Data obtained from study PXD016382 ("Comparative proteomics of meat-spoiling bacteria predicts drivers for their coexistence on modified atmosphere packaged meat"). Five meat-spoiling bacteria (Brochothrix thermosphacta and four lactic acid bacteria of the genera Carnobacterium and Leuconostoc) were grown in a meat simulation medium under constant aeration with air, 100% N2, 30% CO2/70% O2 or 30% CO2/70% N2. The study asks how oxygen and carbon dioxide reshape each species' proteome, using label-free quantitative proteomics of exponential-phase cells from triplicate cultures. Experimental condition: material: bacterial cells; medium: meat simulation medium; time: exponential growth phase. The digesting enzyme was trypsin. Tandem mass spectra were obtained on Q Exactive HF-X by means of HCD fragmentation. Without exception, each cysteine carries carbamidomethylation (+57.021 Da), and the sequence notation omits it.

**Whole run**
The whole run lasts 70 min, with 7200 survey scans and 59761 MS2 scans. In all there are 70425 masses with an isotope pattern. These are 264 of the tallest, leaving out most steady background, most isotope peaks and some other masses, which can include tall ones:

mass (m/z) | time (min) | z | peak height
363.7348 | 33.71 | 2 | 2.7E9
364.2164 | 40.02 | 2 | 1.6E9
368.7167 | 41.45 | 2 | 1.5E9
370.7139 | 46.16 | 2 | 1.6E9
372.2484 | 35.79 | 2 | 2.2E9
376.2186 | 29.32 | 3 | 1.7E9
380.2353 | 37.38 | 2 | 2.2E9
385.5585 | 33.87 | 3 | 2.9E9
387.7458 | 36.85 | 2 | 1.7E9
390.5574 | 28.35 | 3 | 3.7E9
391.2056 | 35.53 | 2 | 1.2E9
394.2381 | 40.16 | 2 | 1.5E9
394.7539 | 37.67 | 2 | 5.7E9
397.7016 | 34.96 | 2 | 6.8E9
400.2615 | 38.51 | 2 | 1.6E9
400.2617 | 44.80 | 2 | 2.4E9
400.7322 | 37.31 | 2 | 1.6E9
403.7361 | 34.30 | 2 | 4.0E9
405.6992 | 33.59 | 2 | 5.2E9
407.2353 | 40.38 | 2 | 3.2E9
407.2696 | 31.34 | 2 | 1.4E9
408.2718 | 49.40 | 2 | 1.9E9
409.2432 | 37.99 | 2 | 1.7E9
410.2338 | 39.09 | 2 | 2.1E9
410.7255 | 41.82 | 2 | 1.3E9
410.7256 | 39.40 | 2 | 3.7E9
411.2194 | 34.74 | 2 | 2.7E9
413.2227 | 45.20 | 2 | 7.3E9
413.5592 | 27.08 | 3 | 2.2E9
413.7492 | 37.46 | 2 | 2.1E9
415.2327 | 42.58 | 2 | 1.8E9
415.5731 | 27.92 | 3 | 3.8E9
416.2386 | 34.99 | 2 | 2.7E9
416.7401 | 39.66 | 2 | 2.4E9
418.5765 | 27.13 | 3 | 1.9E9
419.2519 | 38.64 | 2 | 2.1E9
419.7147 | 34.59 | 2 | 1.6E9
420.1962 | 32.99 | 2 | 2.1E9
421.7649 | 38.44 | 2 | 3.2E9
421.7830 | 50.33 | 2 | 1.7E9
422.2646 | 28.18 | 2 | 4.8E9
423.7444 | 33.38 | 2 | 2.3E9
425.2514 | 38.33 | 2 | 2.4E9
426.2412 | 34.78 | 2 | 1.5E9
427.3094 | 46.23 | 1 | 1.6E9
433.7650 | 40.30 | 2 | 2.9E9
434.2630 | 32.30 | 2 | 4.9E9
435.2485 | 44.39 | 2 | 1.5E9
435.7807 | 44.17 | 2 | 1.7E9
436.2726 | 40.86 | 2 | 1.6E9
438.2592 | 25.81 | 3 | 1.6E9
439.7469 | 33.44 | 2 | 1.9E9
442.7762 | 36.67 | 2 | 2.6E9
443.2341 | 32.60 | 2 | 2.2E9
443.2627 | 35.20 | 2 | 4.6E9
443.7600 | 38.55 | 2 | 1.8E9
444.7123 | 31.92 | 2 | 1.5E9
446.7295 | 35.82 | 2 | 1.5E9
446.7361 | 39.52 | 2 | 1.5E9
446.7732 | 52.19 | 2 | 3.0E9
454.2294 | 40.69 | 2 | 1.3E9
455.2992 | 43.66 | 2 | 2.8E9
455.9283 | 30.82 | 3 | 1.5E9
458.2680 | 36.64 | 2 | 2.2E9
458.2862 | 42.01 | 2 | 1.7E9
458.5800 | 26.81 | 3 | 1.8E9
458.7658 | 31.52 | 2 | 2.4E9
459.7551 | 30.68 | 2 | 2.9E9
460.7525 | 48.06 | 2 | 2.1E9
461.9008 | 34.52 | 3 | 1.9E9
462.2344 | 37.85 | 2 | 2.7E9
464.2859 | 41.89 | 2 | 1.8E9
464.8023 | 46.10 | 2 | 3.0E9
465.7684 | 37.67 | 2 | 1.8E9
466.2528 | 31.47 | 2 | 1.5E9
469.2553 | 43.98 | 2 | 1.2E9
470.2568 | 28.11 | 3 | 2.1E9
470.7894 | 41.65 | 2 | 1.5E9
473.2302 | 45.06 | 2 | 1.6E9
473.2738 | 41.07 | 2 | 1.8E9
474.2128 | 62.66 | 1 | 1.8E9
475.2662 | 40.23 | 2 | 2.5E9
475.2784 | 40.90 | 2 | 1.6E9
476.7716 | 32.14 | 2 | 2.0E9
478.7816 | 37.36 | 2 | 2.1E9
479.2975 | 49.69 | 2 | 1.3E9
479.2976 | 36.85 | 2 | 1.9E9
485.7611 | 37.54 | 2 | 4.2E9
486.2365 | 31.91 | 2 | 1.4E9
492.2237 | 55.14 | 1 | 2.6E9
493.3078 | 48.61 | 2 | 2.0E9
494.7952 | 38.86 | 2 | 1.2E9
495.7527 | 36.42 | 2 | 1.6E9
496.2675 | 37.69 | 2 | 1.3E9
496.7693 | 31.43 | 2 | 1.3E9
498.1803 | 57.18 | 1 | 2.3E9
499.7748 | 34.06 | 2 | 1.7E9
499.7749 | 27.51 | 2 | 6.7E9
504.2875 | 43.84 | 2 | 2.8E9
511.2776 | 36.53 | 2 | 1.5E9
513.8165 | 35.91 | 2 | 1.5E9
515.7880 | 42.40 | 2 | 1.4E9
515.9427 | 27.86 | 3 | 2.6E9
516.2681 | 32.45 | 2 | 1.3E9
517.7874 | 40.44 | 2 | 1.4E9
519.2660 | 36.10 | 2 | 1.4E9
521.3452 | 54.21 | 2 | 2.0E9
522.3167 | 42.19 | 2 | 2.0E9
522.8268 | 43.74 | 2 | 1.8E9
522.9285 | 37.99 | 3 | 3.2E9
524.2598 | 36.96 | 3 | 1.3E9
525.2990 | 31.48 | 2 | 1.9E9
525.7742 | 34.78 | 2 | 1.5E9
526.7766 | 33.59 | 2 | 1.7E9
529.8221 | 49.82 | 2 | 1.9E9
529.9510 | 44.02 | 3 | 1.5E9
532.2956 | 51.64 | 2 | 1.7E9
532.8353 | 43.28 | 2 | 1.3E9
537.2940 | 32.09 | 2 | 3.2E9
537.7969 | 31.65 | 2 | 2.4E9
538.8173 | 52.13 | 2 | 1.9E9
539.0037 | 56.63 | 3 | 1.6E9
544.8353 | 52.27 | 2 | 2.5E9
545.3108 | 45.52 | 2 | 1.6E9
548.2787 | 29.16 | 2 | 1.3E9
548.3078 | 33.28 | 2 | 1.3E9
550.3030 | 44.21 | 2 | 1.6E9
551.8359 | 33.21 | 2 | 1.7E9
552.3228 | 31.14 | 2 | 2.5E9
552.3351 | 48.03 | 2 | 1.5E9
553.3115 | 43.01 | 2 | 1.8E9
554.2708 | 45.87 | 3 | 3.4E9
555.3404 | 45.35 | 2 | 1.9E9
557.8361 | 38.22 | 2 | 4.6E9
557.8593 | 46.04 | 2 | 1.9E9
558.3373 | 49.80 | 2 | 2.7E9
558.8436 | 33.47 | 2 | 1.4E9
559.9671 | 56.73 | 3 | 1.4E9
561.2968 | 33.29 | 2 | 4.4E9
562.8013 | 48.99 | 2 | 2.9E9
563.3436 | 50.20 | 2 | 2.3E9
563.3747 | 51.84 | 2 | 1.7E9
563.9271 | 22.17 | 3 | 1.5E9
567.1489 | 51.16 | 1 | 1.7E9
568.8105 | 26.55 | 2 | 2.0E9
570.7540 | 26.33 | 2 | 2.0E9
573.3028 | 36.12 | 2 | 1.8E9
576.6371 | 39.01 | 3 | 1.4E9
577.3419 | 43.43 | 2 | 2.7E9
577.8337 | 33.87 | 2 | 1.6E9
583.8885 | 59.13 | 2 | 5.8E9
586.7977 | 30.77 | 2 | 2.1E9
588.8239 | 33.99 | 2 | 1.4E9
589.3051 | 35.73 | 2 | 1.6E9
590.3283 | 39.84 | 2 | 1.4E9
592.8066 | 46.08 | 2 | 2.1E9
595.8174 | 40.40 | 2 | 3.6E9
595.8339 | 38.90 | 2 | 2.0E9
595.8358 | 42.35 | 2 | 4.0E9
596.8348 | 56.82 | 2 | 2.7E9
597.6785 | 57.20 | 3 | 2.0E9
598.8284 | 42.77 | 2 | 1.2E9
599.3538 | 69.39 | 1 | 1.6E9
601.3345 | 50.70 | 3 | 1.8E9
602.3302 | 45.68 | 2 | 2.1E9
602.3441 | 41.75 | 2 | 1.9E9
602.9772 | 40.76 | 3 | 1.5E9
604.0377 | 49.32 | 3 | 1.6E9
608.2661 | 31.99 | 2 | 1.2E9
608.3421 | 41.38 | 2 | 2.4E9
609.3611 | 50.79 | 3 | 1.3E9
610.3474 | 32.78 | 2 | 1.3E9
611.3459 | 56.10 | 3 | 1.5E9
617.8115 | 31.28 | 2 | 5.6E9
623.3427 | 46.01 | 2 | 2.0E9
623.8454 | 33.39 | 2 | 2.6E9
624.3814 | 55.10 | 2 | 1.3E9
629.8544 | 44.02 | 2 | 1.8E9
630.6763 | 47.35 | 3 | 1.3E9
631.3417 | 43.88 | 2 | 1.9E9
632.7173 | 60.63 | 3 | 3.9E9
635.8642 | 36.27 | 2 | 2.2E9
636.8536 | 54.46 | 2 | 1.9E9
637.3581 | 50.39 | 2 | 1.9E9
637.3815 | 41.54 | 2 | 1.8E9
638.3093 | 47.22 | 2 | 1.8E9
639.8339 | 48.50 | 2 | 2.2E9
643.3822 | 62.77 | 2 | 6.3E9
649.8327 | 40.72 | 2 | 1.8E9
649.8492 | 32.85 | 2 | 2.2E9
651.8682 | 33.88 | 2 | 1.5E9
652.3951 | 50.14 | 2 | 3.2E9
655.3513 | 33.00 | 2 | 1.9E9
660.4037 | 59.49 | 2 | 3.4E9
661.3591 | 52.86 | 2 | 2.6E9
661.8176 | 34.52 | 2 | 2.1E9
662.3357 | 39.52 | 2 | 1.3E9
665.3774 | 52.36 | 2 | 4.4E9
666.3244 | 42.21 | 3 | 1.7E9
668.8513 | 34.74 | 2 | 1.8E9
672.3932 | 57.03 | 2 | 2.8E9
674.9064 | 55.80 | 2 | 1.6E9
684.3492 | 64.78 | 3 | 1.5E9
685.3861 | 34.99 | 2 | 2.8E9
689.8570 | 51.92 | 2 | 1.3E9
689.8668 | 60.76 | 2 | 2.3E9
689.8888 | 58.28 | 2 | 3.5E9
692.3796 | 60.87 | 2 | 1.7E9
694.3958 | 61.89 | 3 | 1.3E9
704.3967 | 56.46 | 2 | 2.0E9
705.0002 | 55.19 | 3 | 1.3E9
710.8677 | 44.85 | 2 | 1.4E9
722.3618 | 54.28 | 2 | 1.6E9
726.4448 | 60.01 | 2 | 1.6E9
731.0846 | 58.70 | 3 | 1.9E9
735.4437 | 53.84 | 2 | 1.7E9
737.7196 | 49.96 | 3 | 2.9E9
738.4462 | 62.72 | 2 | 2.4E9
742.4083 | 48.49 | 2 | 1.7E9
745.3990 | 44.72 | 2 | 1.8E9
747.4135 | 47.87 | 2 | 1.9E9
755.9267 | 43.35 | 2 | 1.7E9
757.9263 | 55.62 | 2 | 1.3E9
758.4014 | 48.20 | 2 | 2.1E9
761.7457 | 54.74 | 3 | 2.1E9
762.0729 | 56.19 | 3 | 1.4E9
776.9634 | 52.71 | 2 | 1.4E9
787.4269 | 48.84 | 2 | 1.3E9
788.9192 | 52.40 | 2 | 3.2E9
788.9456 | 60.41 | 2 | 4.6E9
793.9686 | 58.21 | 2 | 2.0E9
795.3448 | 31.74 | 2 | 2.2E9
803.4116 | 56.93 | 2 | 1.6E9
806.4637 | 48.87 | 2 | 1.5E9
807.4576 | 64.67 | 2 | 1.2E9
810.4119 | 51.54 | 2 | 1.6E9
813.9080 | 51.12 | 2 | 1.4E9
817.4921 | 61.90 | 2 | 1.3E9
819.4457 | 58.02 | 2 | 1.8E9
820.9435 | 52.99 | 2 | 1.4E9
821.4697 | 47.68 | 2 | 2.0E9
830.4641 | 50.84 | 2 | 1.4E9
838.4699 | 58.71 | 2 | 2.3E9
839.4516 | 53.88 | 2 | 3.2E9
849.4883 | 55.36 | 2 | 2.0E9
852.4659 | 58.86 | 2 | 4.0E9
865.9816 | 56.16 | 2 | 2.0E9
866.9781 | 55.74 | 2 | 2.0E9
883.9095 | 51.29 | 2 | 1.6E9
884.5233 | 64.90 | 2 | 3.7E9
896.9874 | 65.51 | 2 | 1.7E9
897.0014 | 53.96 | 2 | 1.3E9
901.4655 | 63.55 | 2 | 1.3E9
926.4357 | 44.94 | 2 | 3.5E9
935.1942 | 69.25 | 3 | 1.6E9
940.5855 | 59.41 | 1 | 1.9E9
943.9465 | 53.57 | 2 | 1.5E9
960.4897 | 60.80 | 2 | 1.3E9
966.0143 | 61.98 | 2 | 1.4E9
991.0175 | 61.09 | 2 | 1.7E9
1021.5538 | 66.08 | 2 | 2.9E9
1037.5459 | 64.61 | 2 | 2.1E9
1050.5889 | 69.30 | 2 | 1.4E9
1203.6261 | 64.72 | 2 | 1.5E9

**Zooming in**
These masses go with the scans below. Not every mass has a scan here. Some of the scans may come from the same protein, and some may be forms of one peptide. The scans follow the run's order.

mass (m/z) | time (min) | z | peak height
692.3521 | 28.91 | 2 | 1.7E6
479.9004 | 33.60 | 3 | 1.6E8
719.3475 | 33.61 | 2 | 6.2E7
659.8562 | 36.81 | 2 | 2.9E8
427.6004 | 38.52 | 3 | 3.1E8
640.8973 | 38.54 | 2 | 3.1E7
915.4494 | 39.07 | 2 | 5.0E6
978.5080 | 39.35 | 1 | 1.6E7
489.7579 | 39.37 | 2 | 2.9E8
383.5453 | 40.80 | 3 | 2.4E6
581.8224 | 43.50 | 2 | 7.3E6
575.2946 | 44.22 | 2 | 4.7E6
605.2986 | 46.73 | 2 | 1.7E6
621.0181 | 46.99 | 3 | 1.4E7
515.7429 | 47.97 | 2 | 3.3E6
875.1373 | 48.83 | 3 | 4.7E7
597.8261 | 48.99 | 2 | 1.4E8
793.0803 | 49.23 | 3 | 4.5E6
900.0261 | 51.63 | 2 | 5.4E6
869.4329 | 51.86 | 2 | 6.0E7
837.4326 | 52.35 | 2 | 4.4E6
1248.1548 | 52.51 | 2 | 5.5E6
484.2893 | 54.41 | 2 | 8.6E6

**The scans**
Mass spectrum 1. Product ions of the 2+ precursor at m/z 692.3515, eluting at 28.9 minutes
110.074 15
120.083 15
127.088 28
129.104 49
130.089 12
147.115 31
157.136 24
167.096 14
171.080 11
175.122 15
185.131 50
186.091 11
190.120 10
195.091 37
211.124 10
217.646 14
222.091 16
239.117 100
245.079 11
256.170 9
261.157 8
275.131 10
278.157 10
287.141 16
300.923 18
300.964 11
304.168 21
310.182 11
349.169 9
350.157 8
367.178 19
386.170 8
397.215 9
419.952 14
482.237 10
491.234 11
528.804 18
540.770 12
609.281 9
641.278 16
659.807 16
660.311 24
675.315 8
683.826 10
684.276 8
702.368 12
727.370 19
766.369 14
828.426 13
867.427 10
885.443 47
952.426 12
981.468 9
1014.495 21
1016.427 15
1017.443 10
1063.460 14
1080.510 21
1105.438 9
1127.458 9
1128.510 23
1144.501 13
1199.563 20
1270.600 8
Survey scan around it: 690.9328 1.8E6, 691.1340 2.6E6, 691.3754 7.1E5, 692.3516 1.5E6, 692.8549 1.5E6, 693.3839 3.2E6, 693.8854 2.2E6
Annotation: 129.10 y(1)-H2O | 130.09 y(1)-NH3 | 147.12 y(1) | 157.14 a(2) | 185.13 b(2) | 256.17 b(3) | 310.18 y(2) | 386.17 int(AANE) | 397.22 y(3) | 482.24 b(5)-NH3 | 683.83 precursor-NH3²⁺ | 727.37 y(7) | 828.43 y(8) | 867.43 y(9)-H2O | 885.44 y(9) | 1014.50 y(10) | 1128.51 y(11) | 1199.56 y(12) | 1270.60 y(13)
Interpretation: IAANEGTGTATSYK [99%]
From: 6-phosphogluconolactonase (CNY62_03830, A0A1D2L2R4)

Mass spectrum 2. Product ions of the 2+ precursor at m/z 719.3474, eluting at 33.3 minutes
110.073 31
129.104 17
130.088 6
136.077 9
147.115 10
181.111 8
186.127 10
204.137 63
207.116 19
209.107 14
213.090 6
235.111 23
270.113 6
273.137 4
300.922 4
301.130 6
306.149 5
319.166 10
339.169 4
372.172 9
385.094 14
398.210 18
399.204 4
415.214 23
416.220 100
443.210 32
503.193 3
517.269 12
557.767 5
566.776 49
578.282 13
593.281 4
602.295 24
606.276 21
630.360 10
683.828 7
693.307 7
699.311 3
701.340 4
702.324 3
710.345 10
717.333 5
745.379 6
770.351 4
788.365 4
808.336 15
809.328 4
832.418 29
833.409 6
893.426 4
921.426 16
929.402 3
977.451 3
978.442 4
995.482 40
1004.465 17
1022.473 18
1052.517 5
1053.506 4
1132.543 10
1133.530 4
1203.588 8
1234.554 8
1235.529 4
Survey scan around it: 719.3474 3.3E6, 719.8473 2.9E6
Annotation: 110.07 imm H | 129.10 y(1)-H2O | 130.09 y(1)-NH3 | 136.08 imm Y | 147.12 y(1) | 181.11 int(AH-CO) | 186.13 y(2)-H2O | 204.14 y(2) | 207.12 a(2) | 209.11 int(AH) | 213.09 int(PD) | 235.11 b(2) | 270.11 int(PDG) | 306.15 b(3) | 319.17 y(3) | 372.17 int(YAH) | 398.21 y(4)-H2O | 415.21 a(4) | 416.22 y(4) | 443.21 b(4) | 503.19 int(HYSD) | 517.27 y(5) | 557.77 y(10)-H2O²⁺ | 566.78 y(10)²⁺ | 578.28 a(5) | 602.30 y(11)²⁺ | 606.28 b(5) | 630.36 y(6) | 683.83 y(12)²⁺ | 693.31 b(6) | 710.35 precursor-H2O²⁺ | 745.38 y(7) | 808.34 b(7) | 832.42 y(8) | 893.43 a(8) | 921.43 b(8) | 995.48 y(9) | 1004.47 b(9)-H2O | 1022.47 b(9) | 1132.54 y(10) | 1203.59 y(11) | 1234.55 b(11)
Interpretation: AYAHYSDLTPDGK [99%]
From: 6-phosphogluconolactonase (CNY62_03830, A0A1D2L2R4)

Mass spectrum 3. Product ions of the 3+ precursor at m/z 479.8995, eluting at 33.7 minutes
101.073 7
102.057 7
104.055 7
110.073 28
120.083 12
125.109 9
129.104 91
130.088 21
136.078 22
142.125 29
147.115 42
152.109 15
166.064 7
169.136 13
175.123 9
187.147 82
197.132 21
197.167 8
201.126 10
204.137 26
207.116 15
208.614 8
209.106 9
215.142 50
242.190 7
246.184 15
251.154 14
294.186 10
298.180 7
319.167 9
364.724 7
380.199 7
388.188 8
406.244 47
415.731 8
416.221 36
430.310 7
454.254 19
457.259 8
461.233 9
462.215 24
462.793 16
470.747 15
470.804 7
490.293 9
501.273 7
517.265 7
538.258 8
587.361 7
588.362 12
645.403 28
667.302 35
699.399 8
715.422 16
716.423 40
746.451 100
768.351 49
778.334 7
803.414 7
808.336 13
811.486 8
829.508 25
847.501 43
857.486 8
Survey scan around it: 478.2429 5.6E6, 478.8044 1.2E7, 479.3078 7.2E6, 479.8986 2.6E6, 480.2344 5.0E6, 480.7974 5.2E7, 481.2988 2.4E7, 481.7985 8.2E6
The same neutral mass as scan 2, in a different charge state and at about the same time. Recurring here: scan 2's b(7), y(1), y(2), y(3), y(4) and y(5).
Annotation: 110.07 imm H | 129.10 y(1)-H2O | 130.09 y(1)-NH3 | 136.08 imm Y | 147.12 y(1) | 204.14 y(2) | 207.12 a(2) | 208.61 y(4)²⁺ | 319.17 y(3) | 416.22 y(4) | 517.27 y(5) | 808.34 b(7)
Interpretation: AYAHYSDLTPDGK [99%]
From: 6-phosphogluconolactonase (CNY62_03830, A0A1D2L2R4)

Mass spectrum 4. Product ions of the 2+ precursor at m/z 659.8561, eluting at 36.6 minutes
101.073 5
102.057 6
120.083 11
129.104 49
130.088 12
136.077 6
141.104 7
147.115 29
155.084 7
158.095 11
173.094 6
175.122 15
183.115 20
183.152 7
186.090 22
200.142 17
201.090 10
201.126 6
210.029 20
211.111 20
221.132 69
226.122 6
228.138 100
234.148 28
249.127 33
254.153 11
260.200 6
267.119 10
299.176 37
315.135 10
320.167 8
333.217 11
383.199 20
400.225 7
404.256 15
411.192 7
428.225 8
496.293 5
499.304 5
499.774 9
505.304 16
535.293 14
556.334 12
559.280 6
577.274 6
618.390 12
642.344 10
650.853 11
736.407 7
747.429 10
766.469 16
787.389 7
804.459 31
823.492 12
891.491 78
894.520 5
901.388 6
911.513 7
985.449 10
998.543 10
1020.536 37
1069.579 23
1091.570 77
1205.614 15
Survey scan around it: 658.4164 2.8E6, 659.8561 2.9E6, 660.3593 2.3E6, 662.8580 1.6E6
Annotation: 102.06 imm E | 129.10 y(1)-H2O | 130.09 y(1)-NH3 | 147.12 y(1) | 155.08 int(TA-H2O) | 158.10 int(NA-CO) | 173.09 int(TA) | 186.09 int(NA) | 200.14 a(2) | 201.09 int(AE) | 211.11 b(2)-NH3 | 228.14 b(2) | 234.15 y(2) | 299.18 b(3) | 315.14 int(NAE) | 333.22 y(3) | 404.26 y(4) | 411.19 b(4)-NH3 | 505.30 y(5) | 618.39 y(6) | 650.85 precursor-H2O²⁺ | 747.43 y(7) | 804.46 y(8) | 891.49 y(9) | 1020.54 y(10) | 1091.57 y(11) | 1205.61 y(12)
Interpretation: INAESGELTAVSK [99%]
From: 6-phosphogluconolactonase (CNY62_03830, A0A1D2L2R4)

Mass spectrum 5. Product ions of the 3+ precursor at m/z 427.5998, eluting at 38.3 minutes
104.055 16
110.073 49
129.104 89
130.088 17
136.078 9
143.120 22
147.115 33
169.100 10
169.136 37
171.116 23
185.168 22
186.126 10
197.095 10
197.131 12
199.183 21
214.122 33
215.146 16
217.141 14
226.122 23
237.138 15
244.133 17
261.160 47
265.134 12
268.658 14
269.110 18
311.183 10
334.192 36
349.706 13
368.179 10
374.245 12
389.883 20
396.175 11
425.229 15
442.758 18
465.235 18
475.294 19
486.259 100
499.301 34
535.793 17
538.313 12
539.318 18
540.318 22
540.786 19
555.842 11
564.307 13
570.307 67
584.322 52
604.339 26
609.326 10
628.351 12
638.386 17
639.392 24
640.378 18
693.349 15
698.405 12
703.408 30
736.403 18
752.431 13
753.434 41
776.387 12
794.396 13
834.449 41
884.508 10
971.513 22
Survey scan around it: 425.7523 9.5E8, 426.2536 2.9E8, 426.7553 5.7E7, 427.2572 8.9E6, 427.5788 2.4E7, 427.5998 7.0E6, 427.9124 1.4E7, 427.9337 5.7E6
Annotation: 143.12 a(2) | 171.12 b(2) | 349.71 y(7)²⁺ | 442.76 y(9)²⁺ | 499.30 y(10)²⁺ | 555.84 y(11)²⁺ | 570.31 y(6) | 698.41 y(7) | 884.51 y(9)
Interpretation: VAILSVKPGSGPR [90%]
From: 6-phosphogluconolactonase (CNY62_03830, A0A1D2L2R4)
Likely interfering peptide: IPVHMVETINK/3 at m/z 427.58, with 147.12 y(1) | 261.16 y(2) | 374.25 y(3) | 475.29 y(4) | 604.34 y(5) | 703.41 y(6) | 834.45 y(7) | 971.51 y(8)

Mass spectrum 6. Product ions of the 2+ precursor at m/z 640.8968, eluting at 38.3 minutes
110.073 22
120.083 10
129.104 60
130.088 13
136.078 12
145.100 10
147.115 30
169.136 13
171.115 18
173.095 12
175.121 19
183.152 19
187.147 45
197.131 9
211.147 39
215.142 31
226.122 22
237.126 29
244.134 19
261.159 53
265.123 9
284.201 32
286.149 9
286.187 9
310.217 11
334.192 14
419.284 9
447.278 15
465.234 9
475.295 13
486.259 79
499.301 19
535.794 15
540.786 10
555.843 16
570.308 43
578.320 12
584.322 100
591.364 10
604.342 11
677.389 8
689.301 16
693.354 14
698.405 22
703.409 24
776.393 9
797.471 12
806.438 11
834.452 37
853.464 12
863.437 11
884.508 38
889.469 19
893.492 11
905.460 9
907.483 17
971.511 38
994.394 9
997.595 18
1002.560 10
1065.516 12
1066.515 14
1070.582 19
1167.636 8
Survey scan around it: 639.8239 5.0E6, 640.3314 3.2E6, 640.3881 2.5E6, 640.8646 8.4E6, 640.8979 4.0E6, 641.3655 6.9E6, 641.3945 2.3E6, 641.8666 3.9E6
Same neutral mass as scan 5, at another charge and at about the same time. The peaks in common include scan 5's b(2), y(6), y(7), y(9), y(10)²⁺ and y(11)²⁺.
Annotation: 171.12 b(2) | 175.12 y(1) | 284.20 b(3) | 499.30 y(10)²⁺ | 555.84 y(11)²⁺ | 570.31 y(6) | 591.36 y(12)²⁺ | 698.41 y(7) | 797.47 y(8) | 884.51 y(9) | 997.60 y(10)
Interpretation: VAILSVKPGSGPR [99%]
From: 6-phosphogluconolactonase (CNY62_03830, A0A1D2L2R4)
Likely interfering peptide: IPVHMVETINK/2 at m/z 640.86, with 147.12 y(1) | 211.15 b(2) | 261.16 y(2) | 310.22 b(3) | 447.28 b(4) | 475.30 y(4) | 578.32 b(5) | 604.34 y(5) | 677.39 b(6) | 703.41 y(6) | 806.44 b(7) | 834.45 y(7) | 907.48 b(8) | 971.51 y(8) | 1070.58 y(9) | 1167.64 y(10)

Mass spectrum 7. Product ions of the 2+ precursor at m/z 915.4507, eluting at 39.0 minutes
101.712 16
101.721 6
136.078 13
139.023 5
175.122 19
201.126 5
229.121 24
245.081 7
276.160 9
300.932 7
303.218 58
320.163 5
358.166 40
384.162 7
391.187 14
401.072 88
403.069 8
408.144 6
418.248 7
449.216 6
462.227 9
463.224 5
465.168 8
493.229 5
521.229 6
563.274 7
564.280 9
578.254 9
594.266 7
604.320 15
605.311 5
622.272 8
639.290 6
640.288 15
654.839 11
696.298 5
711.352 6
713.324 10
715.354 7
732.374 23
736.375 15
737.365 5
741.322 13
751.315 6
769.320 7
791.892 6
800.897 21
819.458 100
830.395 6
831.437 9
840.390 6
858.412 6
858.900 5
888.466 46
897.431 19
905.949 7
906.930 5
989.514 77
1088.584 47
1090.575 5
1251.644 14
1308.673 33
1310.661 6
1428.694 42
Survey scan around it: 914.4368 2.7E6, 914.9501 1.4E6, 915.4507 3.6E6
Annotation: 136.08 imm Y | 175.12 y(1) | 201.13 a(2) | 229.12 b(2) | 245.08 int(DE) | 303.22 y(2) | 320.16 int(GYV) | 358.17 b(3) | 384.16 int(YGY) | 408.14 int(DEY) | 418.25 y(3) | 465.17 int(DEYG) | 521.23 b(4) | 578.25 b(5) | 604.32 y(5) | 654.84 y(12)²⁺ | 713.32 a(6) | 715.35 y(6)-NH3 | 732.37 y(6) | 736.38 y(13)²⁺ | 741.32 b(6) | 791.89 y(14)-H2O²⁺ | 800.90 y(14)²⁺ | 831.44 y(7) | 840.39 b(7) | 858.41 y(15)²⁺ | 888.47 y(8) | 905.95 precursor-H2O²⁺ | 989.51 y(9) | 1088.58 y(10) | 1251.64 y(11) | 1308.67 y(12)
Interpretation: LDEYGYVTGVQGEDKR selected as M+1 [99%]
From: MarR family transcriptional regulator (BTBSAS_10039, A0A1D2JW39)

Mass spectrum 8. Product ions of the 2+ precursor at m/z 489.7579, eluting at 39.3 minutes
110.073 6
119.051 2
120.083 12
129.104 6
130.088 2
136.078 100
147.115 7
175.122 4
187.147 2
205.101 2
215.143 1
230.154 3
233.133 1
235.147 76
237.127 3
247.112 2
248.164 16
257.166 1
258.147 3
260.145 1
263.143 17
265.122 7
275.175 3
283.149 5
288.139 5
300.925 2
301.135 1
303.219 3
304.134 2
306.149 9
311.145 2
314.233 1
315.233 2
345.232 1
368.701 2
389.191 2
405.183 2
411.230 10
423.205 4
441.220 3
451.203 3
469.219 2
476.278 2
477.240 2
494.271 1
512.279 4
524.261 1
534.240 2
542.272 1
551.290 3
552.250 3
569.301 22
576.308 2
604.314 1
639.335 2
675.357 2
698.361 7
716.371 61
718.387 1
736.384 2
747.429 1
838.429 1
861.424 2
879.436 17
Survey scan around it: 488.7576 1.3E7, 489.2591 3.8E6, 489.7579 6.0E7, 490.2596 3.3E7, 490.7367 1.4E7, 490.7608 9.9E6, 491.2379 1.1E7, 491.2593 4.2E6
Annotation: 120.08 imm F | 129.10 y(1)-H2O | 130.09 y(1)-NH3 | 136.08 imm Y | 147.12 y(1) | 205.10 int(FG) | 230.15 y(2)-H2O | 235.15 a(2) | 237.13 int(TY-CO) | 247.11 int(TY-H2O) | 248.16 y(2) | 263.14 b(2) | 265.12 int(TY) | 283.15 int(YF-CO) | 288.14 int(FGT-H2O) | 306.15 int(FGT) | 311.15 int(YF) | 411.23 y(3) | 494.27 y(4)-H2O | 512.28 y(4) | 551.29 y(5)-H2O | 569.30 y(5) | 698.36 y(6)-H2O | 716.37 y(6) | 861.42 y(7)-H2O | 879.44 y(7)
Interpretation: VYFGTYTK [99%]
From: 6-phosphogluconolactonase (CNY62_03830, A0A1D2L2R4)

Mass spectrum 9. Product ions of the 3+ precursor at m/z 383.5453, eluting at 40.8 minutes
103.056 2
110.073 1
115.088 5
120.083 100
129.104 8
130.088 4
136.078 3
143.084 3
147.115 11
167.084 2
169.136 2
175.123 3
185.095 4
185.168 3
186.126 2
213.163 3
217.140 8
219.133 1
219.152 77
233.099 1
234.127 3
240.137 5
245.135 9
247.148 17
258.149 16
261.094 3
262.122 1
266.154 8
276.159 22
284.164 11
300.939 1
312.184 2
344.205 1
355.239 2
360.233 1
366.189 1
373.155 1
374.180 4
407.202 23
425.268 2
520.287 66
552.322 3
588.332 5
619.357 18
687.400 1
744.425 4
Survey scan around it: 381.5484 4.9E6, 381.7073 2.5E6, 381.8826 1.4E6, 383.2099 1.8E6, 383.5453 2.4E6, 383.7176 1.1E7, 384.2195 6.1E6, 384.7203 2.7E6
Annotation: 110.07 imm H | 115.09 a(2) | 120.08 imm F | 136.08 imm Y | 143.08 b(2) | 175.12 y(1) | 312.18 y(2) | 344.21 y(5)²⁺ | 425.27 y(3) | 588.33 y(4) | 687.40 y(5) | 744.43 y(6)
Interpretation: AANFGVYIHR selected as M+1 [80%]
From: DNA polymerase III subunit alpha (CNY62_08770, A0A1D2LZ02), if the peptide is right

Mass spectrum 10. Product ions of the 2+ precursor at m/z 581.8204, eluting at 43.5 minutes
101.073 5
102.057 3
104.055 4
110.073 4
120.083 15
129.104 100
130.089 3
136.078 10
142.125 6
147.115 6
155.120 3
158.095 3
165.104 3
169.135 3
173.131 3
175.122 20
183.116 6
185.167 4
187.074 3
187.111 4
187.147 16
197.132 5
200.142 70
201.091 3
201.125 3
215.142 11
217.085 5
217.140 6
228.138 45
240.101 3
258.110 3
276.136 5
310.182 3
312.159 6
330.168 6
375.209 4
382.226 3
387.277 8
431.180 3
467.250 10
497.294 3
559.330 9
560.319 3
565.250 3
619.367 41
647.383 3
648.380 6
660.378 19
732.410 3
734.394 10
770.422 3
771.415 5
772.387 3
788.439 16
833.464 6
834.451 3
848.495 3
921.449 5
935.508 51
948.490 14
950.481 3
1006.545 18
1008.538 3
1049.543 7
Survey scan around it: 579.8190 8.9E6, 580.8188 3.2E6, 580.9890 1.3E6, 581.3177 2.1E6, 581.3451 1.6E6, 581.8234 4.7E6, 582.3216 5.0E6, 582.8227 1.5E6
Annotation: 136.08 imm Y | 158.10 y(1)-NH3 | 175.12 y(1) | 187.15 a(2) | 197.13 b(2)-H2O | 215.14 b(2) | 310.18 y(5)²⁺ | 312.16 b(3)-H2O | 330.17 b(3) | 619.37 y(5) | 734.39 y(6) | 833.46 y(7) | 948.49 y(8) | 1049.54 y(9)
Interpretation: ITDVDPIAYR [99%]
From: DNA polymerase III subunit alpha (CNY62_08770, A0A1D2LZ02)

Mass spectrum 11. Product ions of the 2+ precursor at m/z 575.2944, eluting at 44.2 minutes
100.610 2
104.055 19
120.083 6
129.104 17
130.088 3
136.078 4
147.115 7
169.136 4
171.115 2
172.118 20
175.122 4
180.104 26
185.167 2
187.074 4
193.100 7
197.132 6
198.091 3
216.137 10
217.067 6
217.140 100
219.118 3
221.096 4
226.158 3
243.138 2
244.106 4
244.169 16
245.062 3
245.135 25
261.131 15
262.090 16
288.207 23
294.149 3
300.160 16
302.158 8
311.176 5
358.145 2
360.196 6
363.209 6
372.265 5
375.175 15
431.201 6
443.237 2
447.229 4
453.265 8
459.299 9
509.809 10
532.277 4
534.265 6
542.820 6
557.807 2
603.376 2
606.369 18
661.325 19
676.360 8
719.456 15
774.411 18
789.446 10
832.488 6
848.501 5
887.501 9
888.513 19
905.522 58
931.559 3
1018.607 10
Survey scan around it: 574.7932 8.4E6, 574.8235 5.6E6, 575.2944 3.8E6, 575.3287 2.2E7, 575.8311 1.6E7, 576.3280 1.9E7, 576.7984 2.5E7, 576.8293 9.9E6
Annotation: 104.06 imm M | 175.12 y(1) | 198.09 b(2)-CH4SO | 245.06 b(2)-NH3 | 262.09 b(2) | 288.21 y(2) | 311.18 b(3)-CH4SO | 358.15 b(3)-NH3 | 375.18 b(3) | 532.28 y(4) | 661.33 y(5) | 774.41 y(6) | 887.50 y(7)
Interpretation: M(+15.99)NLIEEDLR selected as M+1 [90%]
From: GNAT family N-acetyltransferase (BTBSAS_120059, A0A1D2JQN5)
Likely interfering peptide: MLGELFSKPK/2 at m/z 575.33, with 147.12 y(1) | 244.17 y(2) | 245.14 b(2) | 302.16 b(3) | 372.27 y(3) | 431.20 b(4) | 459.30 y(4) | 606.37 y(5) | 719.46 y(6) | 848.50 y(7) | 905.52 y(8) | 1018.61 y(9)

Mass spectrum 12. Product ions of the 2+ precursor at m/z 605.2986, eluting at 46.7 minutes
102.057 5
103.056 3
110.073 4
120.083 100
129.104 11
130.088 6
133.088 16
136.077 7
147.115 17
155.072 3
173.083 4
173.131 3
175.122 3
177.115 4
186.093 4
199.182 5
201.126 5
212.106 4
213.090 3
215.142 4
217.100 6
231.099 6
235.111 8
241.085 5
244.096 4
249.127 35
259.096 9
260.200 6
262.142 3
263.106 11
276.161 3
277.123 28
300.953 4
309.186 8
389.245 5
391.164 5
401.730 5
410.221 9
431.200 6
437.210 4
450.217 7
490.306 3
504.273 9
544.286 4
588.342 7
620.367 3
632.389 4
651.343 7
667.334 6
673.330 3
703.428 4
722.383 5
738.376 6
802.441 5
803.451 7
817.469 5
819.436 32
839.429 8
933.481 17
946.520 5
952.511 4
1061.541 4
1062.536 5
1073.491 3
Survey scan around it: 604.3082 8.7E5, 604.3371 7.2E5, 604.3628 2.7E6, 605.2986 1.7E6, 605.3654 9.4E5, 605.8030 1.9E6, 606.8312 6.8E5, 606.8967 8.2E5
Annotation: 102.06 imm E | 120.08 imm F | 129.10 y(1)-H2O | 130.09 y(1)-NH3 | 147.12 y(1) | 212.11 int(NP) | 244.10 int(EN) | 249.13 a(2) | 276.16 y(2) | 277.12 b(2) | 389.25 y(3) | 391.16 b(3) | 410.22 y(7)²⁺ | 431.20 int(PAFD) | 504.27 y(4) | 544.29 int(PAFDI) | 651.34 y(5) | 673.33 int(PAFDIE) | 722.38 y(6) | 819.44 y(7) | 933.48 y(8)
Interpretation: FENPAFDIEK [90%]
From: DNA polymerase III subunit alpha (CNY62_08770, A0A1D2LZ02)
Likely interfering peptide: FDENACVIIK/2 at m/z 604.81, with 260.20 y(2) | 263.11 b(2) | 632.39 y(5) | 703.43 y(6) | 817.47 y(7) | 946.52 y(8) | 1061.54 y(9)

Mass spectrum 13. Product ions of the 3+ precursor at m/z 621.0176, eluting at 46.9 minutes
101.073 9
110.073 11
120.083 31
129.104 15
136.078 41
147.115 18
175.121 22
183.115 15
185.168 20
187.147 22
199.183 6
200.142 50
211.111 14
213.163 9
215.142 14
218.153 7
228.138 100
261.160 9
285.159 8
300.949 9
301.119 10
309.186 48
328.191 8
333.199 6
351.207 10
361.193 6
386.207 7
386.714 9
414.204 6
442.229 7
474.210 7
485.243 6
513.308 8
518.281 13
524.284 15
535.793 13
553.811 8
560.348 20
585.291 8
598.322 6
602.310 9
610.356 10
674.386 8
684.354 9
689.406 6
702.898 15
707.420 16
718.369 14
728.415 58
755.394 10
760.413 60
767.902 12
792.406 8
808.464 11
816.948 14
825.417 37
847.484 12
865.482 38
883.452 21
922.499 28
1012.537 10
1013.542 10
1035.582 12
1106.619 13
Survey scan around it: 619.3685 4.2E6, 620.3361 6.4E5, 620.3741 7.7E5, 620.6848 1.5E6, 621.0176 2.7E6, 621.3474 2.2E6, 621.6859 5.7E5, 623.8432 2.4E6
Annotation: 101.07 imm Q | 110.07 imm H | 120.08 imm F | 129.10 y(1)-H2O | 136.08 imm Y | 147.12 y(1) | 200.14 y(2)-H2O | 218.15 y(2) | 285.16 int(GVQ) | 442.23 b(8)²⁺ | 518.28 b(10)-H2O²⁺ | 553.81 y(11)²⁺ | 560.35 y(6) | 585.29 b(5) | 684.35 b(6) | 689.41 y(7)-H2O | 707.42 y(7) | 755.39 b(7) | 808.46 y(8) | 847.48 y(9)-H2O | 865.48 y(9) | 883.45 b(8) | 1106.62 y(11)
Interpretation: YGVQHVAQIGTFGTLAAK [90%]
From: DNA polymerase III subunit alpha (CNY62_08770, A0A1D2LZ02)

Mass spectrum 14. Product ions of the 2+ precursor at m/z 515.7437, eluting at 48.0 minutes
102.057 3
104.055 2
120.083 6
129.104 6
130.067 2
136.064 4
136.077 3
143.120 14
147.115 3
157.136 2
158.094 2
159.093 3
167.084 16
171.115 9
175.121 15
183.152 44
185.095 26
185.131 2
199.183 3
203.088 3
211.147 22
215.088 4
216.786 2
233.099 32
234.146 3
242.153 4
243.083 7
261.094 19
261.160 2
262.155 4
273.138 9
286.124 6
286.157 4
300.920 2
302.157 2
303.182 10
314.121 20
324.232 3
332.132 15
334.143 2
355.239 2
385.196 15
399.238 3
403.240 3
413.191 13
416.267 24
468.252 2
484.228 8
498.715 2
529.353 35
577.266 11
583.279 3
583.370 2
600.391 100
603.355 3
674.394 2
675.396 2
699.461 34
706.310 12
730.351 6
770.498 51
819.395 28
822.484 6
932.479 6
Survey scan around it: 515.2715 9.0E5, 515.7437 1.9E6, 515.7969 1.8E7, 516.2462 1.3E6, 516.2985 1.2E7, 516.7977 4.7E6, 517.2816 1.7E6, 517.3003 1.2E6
Annotation: 120.08 imm F | 129.10 y(1)-H2O | 136.08 imm Y | 147.12 y(1) | 159.09 imm W | 234.15 y(2) | 273.14 a(2) | 468.25 y(4) | 583.28 y(5) | 730.35 y(6)
Interpretation: NWFDAYSK [90%]
From: DNA polymerase III subunit alpha (CNY62_08770, A0A1D2LZ02)
Likely interfering peptide: EMAVALLQR/2 at m/z 515.80, with 175.12 y(1) | 261.09 b(2) | 303.18 y(2) | 332.13 b(3) | 416.27 y(3) | 529.35 y(4) | 600.39 y(5) | 699.46 y(6) | 770.50 y(7)

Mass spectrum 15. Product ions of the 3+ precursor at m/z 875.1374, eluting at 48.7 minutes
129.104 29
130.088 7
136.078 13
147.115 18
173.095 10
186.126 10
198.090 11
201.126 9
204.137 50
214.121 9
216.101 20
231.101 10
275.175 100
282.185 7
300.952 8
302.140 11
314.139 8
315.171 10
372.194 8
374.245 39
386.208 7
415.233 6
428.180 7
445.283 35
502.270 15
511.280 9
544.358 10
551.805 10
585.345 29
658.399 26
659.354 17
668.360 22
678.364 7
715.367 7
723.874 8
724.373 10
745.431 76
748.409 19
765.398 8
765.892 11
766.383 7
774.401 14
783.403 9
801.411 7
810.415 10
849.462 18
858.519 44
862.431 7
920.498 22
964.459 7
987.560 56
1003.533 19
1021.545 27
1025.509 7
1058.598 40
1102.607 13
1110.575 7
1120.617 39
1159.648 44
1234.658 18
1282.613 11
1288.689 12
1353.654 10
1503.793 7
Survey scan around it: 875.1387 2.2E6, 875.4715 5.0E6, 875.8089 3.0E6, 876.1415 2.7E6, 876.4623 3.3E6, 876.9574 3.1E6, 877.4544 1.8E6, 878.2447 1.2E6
Annotation: 129.10 y(1)-H2O | 130.09 y(1)-NH3 | 136.08 imm Y | 147.12 y(1) | 173.10 int(TA) | 186.13 y(2)-H2O | 198.09 int(SQ-H2O) | 201.13 int(TV) | 204.14 y(2) | 214.12 int(VN) | 216.10 int(SQ) | 231.10 int(TE) | 275.18 y(3) | 302.14 int(ETA) | 315.17 int(TVN) | 372.19 int(SNVA) | 374.25 y(4) | 386.21 int(SQGI) | 415.23 b(4) | 445.28 y(5) | 502.27 b(10)-H2O²⁺ | 511.28 b(10)²⁺ | 544.36 y(6) | 551.81 b(11)-H2O²⁺ | 585.35 b(6) | 658.40 y(7) | 659.35 b(13)-H2O²⁺ | 668.36 b(13)²⁺ | 723.87 b(14)-H2O²⁺ | 724.37 b(14)-NH3²⁺ | 745.43 y(8) | 748.41 b(7) | 774.40 b(15)-H2O²⁺ | 783.40 b(15)²⁺ | 810.42 b(16)-NH3²⁺ | 849.46 b(8) | 858.52 y(9) | 920.50 b(9) | 987.56 y(10) | 1003.53 b(10)-H2O | 1021.55 b(10) | 1058.60 y(11) | 1102.61 b(11)-H2O | 1120.62 b(11) | 1159.65 y(12) | 1234.66 b(12) | 1288.69 y(13) | 1503.79 y(15)
Interpretation: KASQGIYTATVNTETAELSNVAVAGK [99%]
From: 6-phosphogluconolactonase (CNY62_03830, A0A1D2L2R4)

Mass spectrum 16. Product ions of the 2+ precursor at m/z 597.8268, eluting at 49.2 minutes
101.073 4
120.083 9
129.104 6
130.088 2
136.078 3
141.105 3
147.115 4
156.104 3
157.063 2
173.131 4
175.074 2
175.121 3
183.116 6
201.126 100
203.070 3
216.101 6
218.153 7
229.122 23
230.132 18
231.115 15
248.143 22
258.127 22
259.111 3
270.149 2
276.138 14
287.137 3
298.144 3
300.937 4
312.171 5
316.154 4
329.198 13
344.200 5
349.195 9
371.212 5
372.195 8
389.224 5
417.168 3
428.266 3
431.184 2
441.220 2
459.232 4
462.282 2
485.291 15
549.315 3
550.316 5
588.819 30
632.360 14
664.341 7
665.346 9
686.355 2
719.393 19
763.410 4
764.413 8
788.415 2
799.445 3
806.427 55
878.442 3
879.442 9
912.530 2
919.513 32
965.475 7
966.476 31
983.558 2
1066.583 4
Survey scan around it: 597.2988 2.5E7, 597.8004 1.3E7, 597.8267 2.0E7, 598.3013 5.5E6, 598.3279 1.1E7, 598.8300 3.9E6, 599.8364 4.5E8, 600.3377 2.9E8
Annotation: 101.07 a(1) | 120.08 imm F | 157.06 int(SS-H2O) | 173.13 int(IS-CO) | 175.07 int(SS) | 175.12 y(1) | 183.12 int(IS-H2O) | 201.13 int(IS) | 248.14 a(2) | 258.13 b(2)-H2O | 259.11 b(2)-NH3 | 276.14 b(2) | 312.17 y(3)-NH3 | 329.20 y(3) | 371.21 b(3)-H2O | 372.20 b(3)-NH3 | 389.22 b(3) | 428.27 y(4) | 459.23 b(4)-NH3 | 485.29 y(5) | 588.82 precursor-H2O²⁺ | 632.36 y(6) | 719.39 y(7) | 788.42 y(8)-H2O | 806.43 y(8) | 919.51 y(9) | 1066.58 y(10)
Interpretation: QFISSFGVGPR [99%]
From: 6-phosphogluconolactonase (CNY62_03830, A0A1D2L2R4)
Likely interfering peptide: DLSDVDSIMAK/2 at m/z 597.30, with 147.12 y(1) | 218.15 y(2) | 229.12 b(2) | 316.15 b(3) | 349.20 y(3) | 431.18 b(4) | 462.28 y(4) | 549.32 y(5) | 664.34 y(6) | 763.41 y(7) | 878.44 y(8) | 965.48 y(9)

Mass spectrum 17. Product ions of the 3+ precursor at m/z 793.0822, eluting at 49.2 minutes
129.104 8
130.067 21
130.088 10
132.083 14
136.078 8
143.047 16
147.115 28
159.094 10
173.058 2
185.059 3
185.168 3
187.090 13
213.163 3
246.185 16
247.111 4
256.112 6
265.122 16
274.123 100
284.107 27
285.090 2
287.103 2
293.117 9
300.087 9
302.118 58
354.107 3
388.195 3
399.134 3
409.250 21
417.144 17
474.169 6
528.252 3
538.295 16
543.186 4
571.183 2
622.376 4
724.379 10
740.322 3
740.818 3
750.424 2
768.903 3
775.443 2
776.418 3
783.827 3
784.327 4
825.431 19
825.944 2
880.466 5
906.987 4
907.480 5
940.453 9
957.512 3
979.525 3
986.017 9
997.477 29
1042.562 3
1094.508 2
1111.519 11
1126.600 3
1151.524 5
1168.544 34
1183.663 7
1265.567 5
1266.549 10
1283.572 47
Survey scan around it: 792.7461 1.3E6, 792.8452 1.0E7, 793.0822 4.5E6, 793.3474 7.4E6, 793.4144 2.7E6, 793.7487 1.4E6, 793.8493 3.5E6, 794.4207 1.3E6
Annotation: 129.10 y(1)-H2O | 130.09 y(1)-NH3 | 136.08 imm Y | 147.12 y(1) | 265.12 a(2) | 293.12 b(2) | 388.20 b(3)-H2O | 622.38 y(5) | 768.90 y(13)²⁺ | 906.99 y(15)²⁺ | 957.51 y(16)²⁺ | 986.02 y(17)²⁺ | 1042.56 y(18)²⁺ | 1183.66 y(10)
Interpretation: EYLGTYLSEHPLTSYPHQLK selected as M+1 [90%]
From: DNA polymerase III subunit alpha (CNY62_08770, A0A1D2LZ02)

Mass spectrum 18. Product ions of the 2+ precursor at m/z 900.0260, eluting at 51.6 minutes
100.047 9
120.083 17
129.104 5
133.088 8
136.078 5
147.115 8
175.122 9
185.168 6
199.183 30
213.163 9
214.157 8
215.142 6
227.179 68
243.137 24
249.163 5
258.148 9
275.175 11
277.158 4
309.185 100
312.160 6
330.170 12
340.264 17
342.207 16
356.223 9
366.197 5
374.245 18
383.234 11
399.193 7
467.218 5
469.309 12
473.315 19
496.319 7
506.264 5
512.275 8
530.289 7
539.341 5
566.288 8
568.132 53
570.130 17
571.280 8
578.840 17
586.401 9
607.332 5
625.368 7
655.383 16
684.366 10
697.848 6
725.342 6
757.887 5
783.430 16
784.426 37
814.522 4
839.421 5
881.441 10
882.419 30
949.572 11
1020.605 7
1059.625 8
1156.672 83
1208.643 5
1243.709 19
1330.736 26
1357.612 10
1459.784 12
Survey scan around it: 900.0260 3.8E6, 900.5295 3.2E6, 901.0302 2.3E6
Annotation: 129.10 y(1)-H2O | 147.12 y(1) | 199.18 a(2) | 227.18 b(2) | 258.15 y(2)-NH3 | 275.18 y(2) | 312.16 int(LES-H2O) | 330.17 int(LES) | 340.26 b(3) | 342.21 int(EVI) | 356.22 int(LLE) | 374.25 y(3) | 469.31 b(4) | 473.32 y(4) | 571.28 int(PGSTEV) | 578.84 y(11)²⁺ | 586.40 y(5) | 625.37 b(6)-H2O | 814.52 y(7) | 1059.63 y(10) | 1156.67 y(11) | 1243.71 y(12) | 1330.74 y(13) | 1459.78 y(14)
Interpretation: LLLESSPGSTEVIVVQK [99%]
From: DNA polymerase III subunit alpha (CNY62_08770, A0A1D2LZ02)

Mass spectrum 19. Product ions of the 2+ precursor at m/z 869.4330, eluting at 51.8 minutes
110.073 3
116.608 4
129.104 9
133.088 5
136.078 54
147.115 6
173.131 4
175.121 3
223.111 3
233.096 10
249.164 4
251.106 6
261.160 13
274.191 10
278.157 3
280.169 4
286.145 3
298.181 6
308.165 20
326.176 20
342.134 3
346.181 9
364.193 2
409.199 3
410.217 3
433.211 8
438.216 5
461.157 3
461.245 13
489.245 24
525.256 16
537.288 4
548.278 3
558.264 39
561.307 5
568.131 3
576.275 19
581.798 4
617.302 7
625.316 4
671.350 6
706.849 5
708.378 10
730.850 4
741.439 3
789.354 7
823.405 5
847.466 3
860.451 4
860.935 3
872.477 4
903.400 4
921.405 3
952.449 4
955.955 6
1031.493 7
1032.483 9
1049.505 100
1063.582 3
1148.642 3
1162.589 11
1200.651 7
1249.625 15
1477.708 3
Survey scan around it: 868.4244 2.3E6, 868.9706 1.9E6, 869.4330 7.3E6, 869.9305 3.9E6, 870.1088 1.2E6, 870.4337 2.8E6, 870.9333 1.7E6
Annotation: 129.10 y(1)-H2O | 136.08 imm Y | 147.12 y(1) | 223.11 int(YS-CO) | 233.10 int(YS-H2O) | 251.11 int(YS) | 261.16 y(2) | 298.18 a(3) | 308.17 b(3)-H2O | 326.18 b(3) | 342.13 int(PED) | 346.18 int(IYS-H2O) | 364.19 int(IYS) | 433.21 y(4) | 461.25 a(4) | 489.25 b(4) | 525.26 y(9)²⁺ | 548.28 a(5) | 558.26 b(5)-H2O | 561.31 y(5) | 576.28 b(5) | 581.80 y(10)²⁺ | 617.30 int(PEDFK) | 625.32 y(11)²⁺ | 671.35 b(6)-H2O | 706.85 y(12)²⁺ | 708.38 y(6) | 730.85 b(13)-NH3²⁺ | 823.41 y(7) | 952.45 y(8) | 1031.49 y(9)-H2O | 1032.48 y(9)-NH3 | 1049.51 y(9) | 1162.59 y(10) | 1249.63 y(11) | 1477.71 b(13)
Interpretation: (-17.03)-QTIYSLPEDFKGDNK [99%]
From: 6-phosphogluconolactonase (CNY62_03830, A0A1D2L2R4)

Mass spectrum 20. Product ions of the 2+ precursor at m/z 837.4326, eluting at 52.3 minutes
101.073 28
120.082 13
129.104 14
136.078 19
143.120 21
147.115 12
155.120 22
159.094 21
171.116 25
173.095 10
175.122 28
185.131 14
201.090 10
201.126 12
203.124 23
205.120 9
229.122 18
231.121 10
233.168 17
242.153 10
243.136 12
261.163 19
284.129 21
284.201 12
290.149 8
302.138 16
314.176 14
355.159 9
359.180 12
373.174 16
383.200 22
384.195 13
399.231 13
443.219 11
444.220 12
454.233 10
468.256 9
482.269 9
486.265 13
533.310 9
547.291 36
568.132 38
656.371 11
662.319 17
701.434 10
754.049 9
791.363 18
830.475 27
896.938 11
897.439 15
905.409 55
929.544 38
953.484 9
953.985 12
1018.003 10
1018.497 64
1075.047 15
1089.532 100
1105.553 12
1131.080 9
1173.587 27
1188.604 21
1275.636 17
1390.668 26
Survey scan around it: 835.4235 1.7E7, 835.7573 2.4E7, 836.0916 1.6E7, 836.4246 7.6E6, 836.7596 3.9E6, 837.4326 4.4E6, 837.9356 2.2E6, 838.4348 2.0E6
Annotation: 143.12 a(2) | 171.12 b(2) | 175.12 y(1) | 185.13 int(AL) | 201.13 int(SI) | 229.12 int(ID) | 284.13 int(DSV-H2O) | 284.20 b(3) | 290.15 y(2) | 302.14 int(DSV) | 373.17 int(DSVA) | 399.23 b(4) | 468.26 b(5)-H2O | 486.27 b(5) | 547.29 y(5) | 656.37 b(7) | 662.32 y(6) | 791.36 y(7) | 905.41 y(8) | 1018.50 y(9) | 1089.53 y(10) | 1188.60 y(11) | 1275.64 y(12) | 1390.67 y(13)
Interpretation: GLIDSVALNEDGSIDR [99%]
From: 6-phosphogluconolactonase (CNY62_03830, A0A1D2L2R4)

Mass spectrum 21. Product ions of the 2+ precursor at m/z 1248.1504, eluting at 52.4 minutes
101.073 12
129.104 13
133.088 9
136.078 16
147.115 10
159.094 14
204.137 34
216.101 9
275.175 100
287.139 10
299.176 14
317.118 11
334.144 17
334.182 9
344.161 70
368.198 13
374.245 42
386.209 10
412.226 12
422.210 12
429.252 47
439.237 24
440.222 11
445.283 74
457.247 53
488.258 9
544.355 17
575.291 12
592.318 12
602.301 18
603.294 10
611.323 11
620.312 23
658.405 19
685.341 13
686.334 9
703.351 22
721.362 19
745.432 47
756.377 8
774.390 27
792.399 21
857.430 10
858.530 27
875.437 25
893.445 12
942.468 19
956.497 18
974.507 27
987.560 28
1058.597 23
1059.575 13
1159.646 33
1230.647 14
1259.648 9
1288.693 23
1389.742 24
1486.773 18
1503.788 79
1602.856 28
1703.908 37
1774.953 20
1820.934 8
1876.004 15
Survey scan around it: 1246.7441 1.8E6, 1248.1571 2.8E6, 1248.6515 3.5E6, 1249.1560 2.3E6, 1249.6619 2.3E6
Against scan 15, the neutral mass is about 128.10 Da lighter. Shared peaks include that scan's y(5), y(6), y(8), y(10), y(11), y(12), y(13) and y(15). Moved by the same mass: that scan's b(6) to 457.25 (b(5) here), b(7) to 620.31 (b(6) here), b(8) to 721.36 (b(7) here), b(9) to 792.40 (b(8) here), b(10) to 893.45 (b(9) here).
Annotation: 101.07 imm Q | 129.10 y(1)-H2O | 136.08 imm Y | 147.12 y(1) | 204.14 y(2) | 216.10 int(SQ) | 275.18 y(3) | 287.14 b(3) | 299.18 int(QGI) | 334.18 int(GIY) | 344.16 b(4) | 374.25 y(4) | 386.21 int(SQGI) | 429.25 a(5) | 439.24 b(5)-H2O | 440.22 b(5)-NH3 | 445.28 y(5) | 457.25 b(5) | 544.36 y(6) | 592.32 a(6) | 602.30 b(6)-H2O | 620.31 b(6) | 703.35 b(7)-H2O | 721.36 b(7) | 745.43 y(8) | 774.39 b(8)-H2O | 792.40 b(8) | 875.44 b(9)-H2O | 893.45 b(9) | 974.51 b(10)-H2O | 987.56 y(10) | 1058.60 y(11) | 1159.65 y(12) | 1288.69 y(13) | 1389.74 y(14) | 1486.77 y(15)-NH3 | 1503.79 y(15) | 1602.86 y(16) | 1703.91 y(17) | 1774.95 y(18) | 1876.00 y(19)
Interpretation: ASQGIYTATVNTETAELSNVAVAGK [99%]
From: 6-phosphogluconolactonase (CNY62_03830, A0A1D2L2R4)

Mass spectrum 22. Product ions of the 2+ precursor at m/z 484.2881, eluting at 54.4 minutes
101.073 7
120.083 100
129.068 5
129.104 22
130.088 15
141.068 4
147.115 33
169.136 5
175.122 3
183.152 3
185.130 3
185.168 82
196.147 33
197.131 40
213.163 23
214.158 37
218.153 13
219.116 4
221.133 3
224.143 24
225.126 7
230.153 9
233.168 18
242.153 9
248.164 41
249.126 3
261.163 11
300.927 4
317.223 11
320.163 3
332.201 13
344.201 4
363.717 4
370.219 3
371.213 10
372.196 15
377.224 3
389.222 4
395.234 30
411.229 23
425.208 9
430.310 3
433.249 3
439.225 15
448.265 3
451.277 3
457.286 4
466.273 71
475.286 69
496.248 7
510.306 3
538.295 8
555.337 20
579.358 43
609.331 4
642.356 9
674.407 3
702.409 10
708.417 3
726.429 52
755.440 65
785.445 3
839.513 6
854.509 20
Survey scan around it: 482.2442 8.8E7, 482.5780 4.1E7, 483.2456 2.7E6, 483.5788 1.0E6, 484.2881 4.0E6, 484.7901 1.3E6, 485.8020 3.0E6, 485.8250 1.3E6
Annotation: 101.07 a(1) | 120.08 imm F | 129.10 y(1)-H2O | 130.09 y(1)-NH3 | 147.12 y(1) | 185.13 int(LA) | 214.16 a(2) | 219.12 int(AF) | 221.13 int(FT-CO) | 224.14 b(2)-H2O | 225.13 b(2)-NH3 | 230.15 y(2)-H2O | 233.17 int(LF-CO) | 242.15 b(2) | 248.16 y(2) | 249.13 int(FT) | 261.16 int(LF) | 320.16 int(AFT) | 332.20 int(FLA) | 363.72 y(6)²⁺ | 371.21 b(3)-H2O | 372.20 b(3)-NH3 | 377.22 y(3)-H2O | 389.22 b(3) | 395.23 y(3) | 433.25 int(LAFT) | 448.27 y(4)-H2O | 466.27 y(4) | 475.29 precursor-H2O²⁺ | 555.34 b(5)-H2O | 579.36 y(5) | 702.41 b(6)-H2O | 708.42 y(6)-H2O | 726.43 y(6) | 839.51 y(7)
Interpretation: QLFLAFTK [90%]
From: MarR family transcriptional regulator (BTBSAS_10039, A0A1D2JW39)

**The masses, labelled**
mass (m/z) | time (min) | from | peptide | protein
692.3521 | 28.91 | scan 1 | IAANEGTGTATSYK | 6-phosphogluconolactonase (A0A1D2L2R4)
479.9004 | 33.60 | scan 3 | AYAHYSDLTPDGK | 6-phosphogluconolactonase (A0A1D2L2R4)
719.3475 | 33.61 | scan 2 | AYAHYSDLTPDGK | 6-phosphogluconolactonase (A0A1D2L2R4)
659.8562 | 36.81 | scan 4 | INAESGELTAVSK | 6-phosphogluconolactonase (A0A1D2L2R4)
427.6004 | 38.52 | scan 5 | VAILSVKPGSGPR | 6-phosphogluconolactonase (A0A1D2L2R4)
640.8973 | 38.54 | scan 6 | VAILSVKPGSGPR | 6-phosphogluconolactonase (A0A1D2L2R4)
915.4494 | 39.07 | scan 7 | LDEYGYVTGVQGEDKR selected as M+1 | MarR family transcriptional regulator (A0A1D2JW39)
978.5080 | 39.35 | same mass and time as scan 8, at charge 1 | VYFGTYTK | 6-phosphogluconolactonase (A0A1D2L2R4)
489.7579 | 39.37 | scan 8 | VYFGTYTK | 6-phosphogluconolactonase (A0A1D2L2R4)
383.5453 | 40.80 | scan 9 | AANFGVYIHR selected as M+1 (uncertain) | DNA polymerase III subunit alpha (A0A1D2LZ02), if the peptide is right
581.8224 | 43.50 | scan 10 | ITDVDPIAYR | DNA polymerase III subunit alpha (A0A1D2LZ02)
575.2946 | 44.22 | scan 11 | M(+15.99)NLIEEDLR selected as M+1 | GNAT family N-acetyltransferase (A0A1D2JQN5)
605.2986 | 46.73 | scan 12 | FENPAFDIEK | DNA polymerase III subunit alpha (A0A1D2LZ02)
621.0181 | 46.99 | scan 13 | YGVQHVAQIGTFGTLAAK | DNA polymerase III subunit alpha (A0A1D2LZ02)
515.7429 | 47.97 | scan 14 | NWFDAYSK | DNA polymerase III subunit alpha (A0A1D2LZ02)
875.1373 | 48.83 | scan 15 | KASQGIYTATVNTETAELSNVAVAGK | 6-phosphogluconolactonase (A0A1D2L2R4)
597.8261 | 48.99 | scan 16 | QFISSFGVGPR | 6-phosphogluconolactonase (A0A1D2L2R4)
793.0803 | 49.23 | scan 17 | EYLGTYLSEHPLTSYPHQLK selected as M+1 | DNA polymerase III subunit alpha (A0A1D2LZ02)
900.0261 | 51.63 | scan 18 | LLLESSPGSTEVIVVQK | DNA polymerase III subunit alpha (A0A1D2LZ02)
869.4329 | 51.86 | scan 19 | (-17.03)-QTIYSLPEDFKGDNK | 6-phosphogluconolactonase (A0A1D2L2R4)
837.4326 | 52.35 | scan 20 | GLIDSVALNEDGSIDR | 6-phosphogluconolactonase (A0A1D2L2R4)
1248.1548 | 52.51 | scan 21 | ASQGIYTATVNTETAELSNVAVAGK | 6-phosphogluconolactonase (A0A1D2L2R4)
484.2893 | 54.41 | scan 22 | QLFLAFTK | MarR family transcriptional regulator (A0A1D2JW39)

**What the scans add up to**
- Scans 1, 2, 3, 4, 5, 6, 8, 15, 16, 19, 20 and 21: 10 peptides of 6-phosphogluconolactonase (CNY62_03830, A0A1D2L2R4). These scans cover residues 6-39, 111-126, 146-158, 183-195, 232-246, 284-294 and 306-332 of its 349 residues.
- Scans 7 and 22: 2 peptides of MarR family transcriptional regulator (BTBSAS_10039, A0A1D2JW39). These scans cover residues 6-13 and 71-86 of its 137 residues.
- Scans 10, 12, 13, 14, 17 and 18: 6 peptides of DNA polymerase III subunit alpha (CNY62_08770, A0A1D2LZ02). These scans cover residues 113-120, 344-353, 390-407, 541-550, 907-926 and 1046-1062 of its 1098 residues. Scan 9 may belong here too.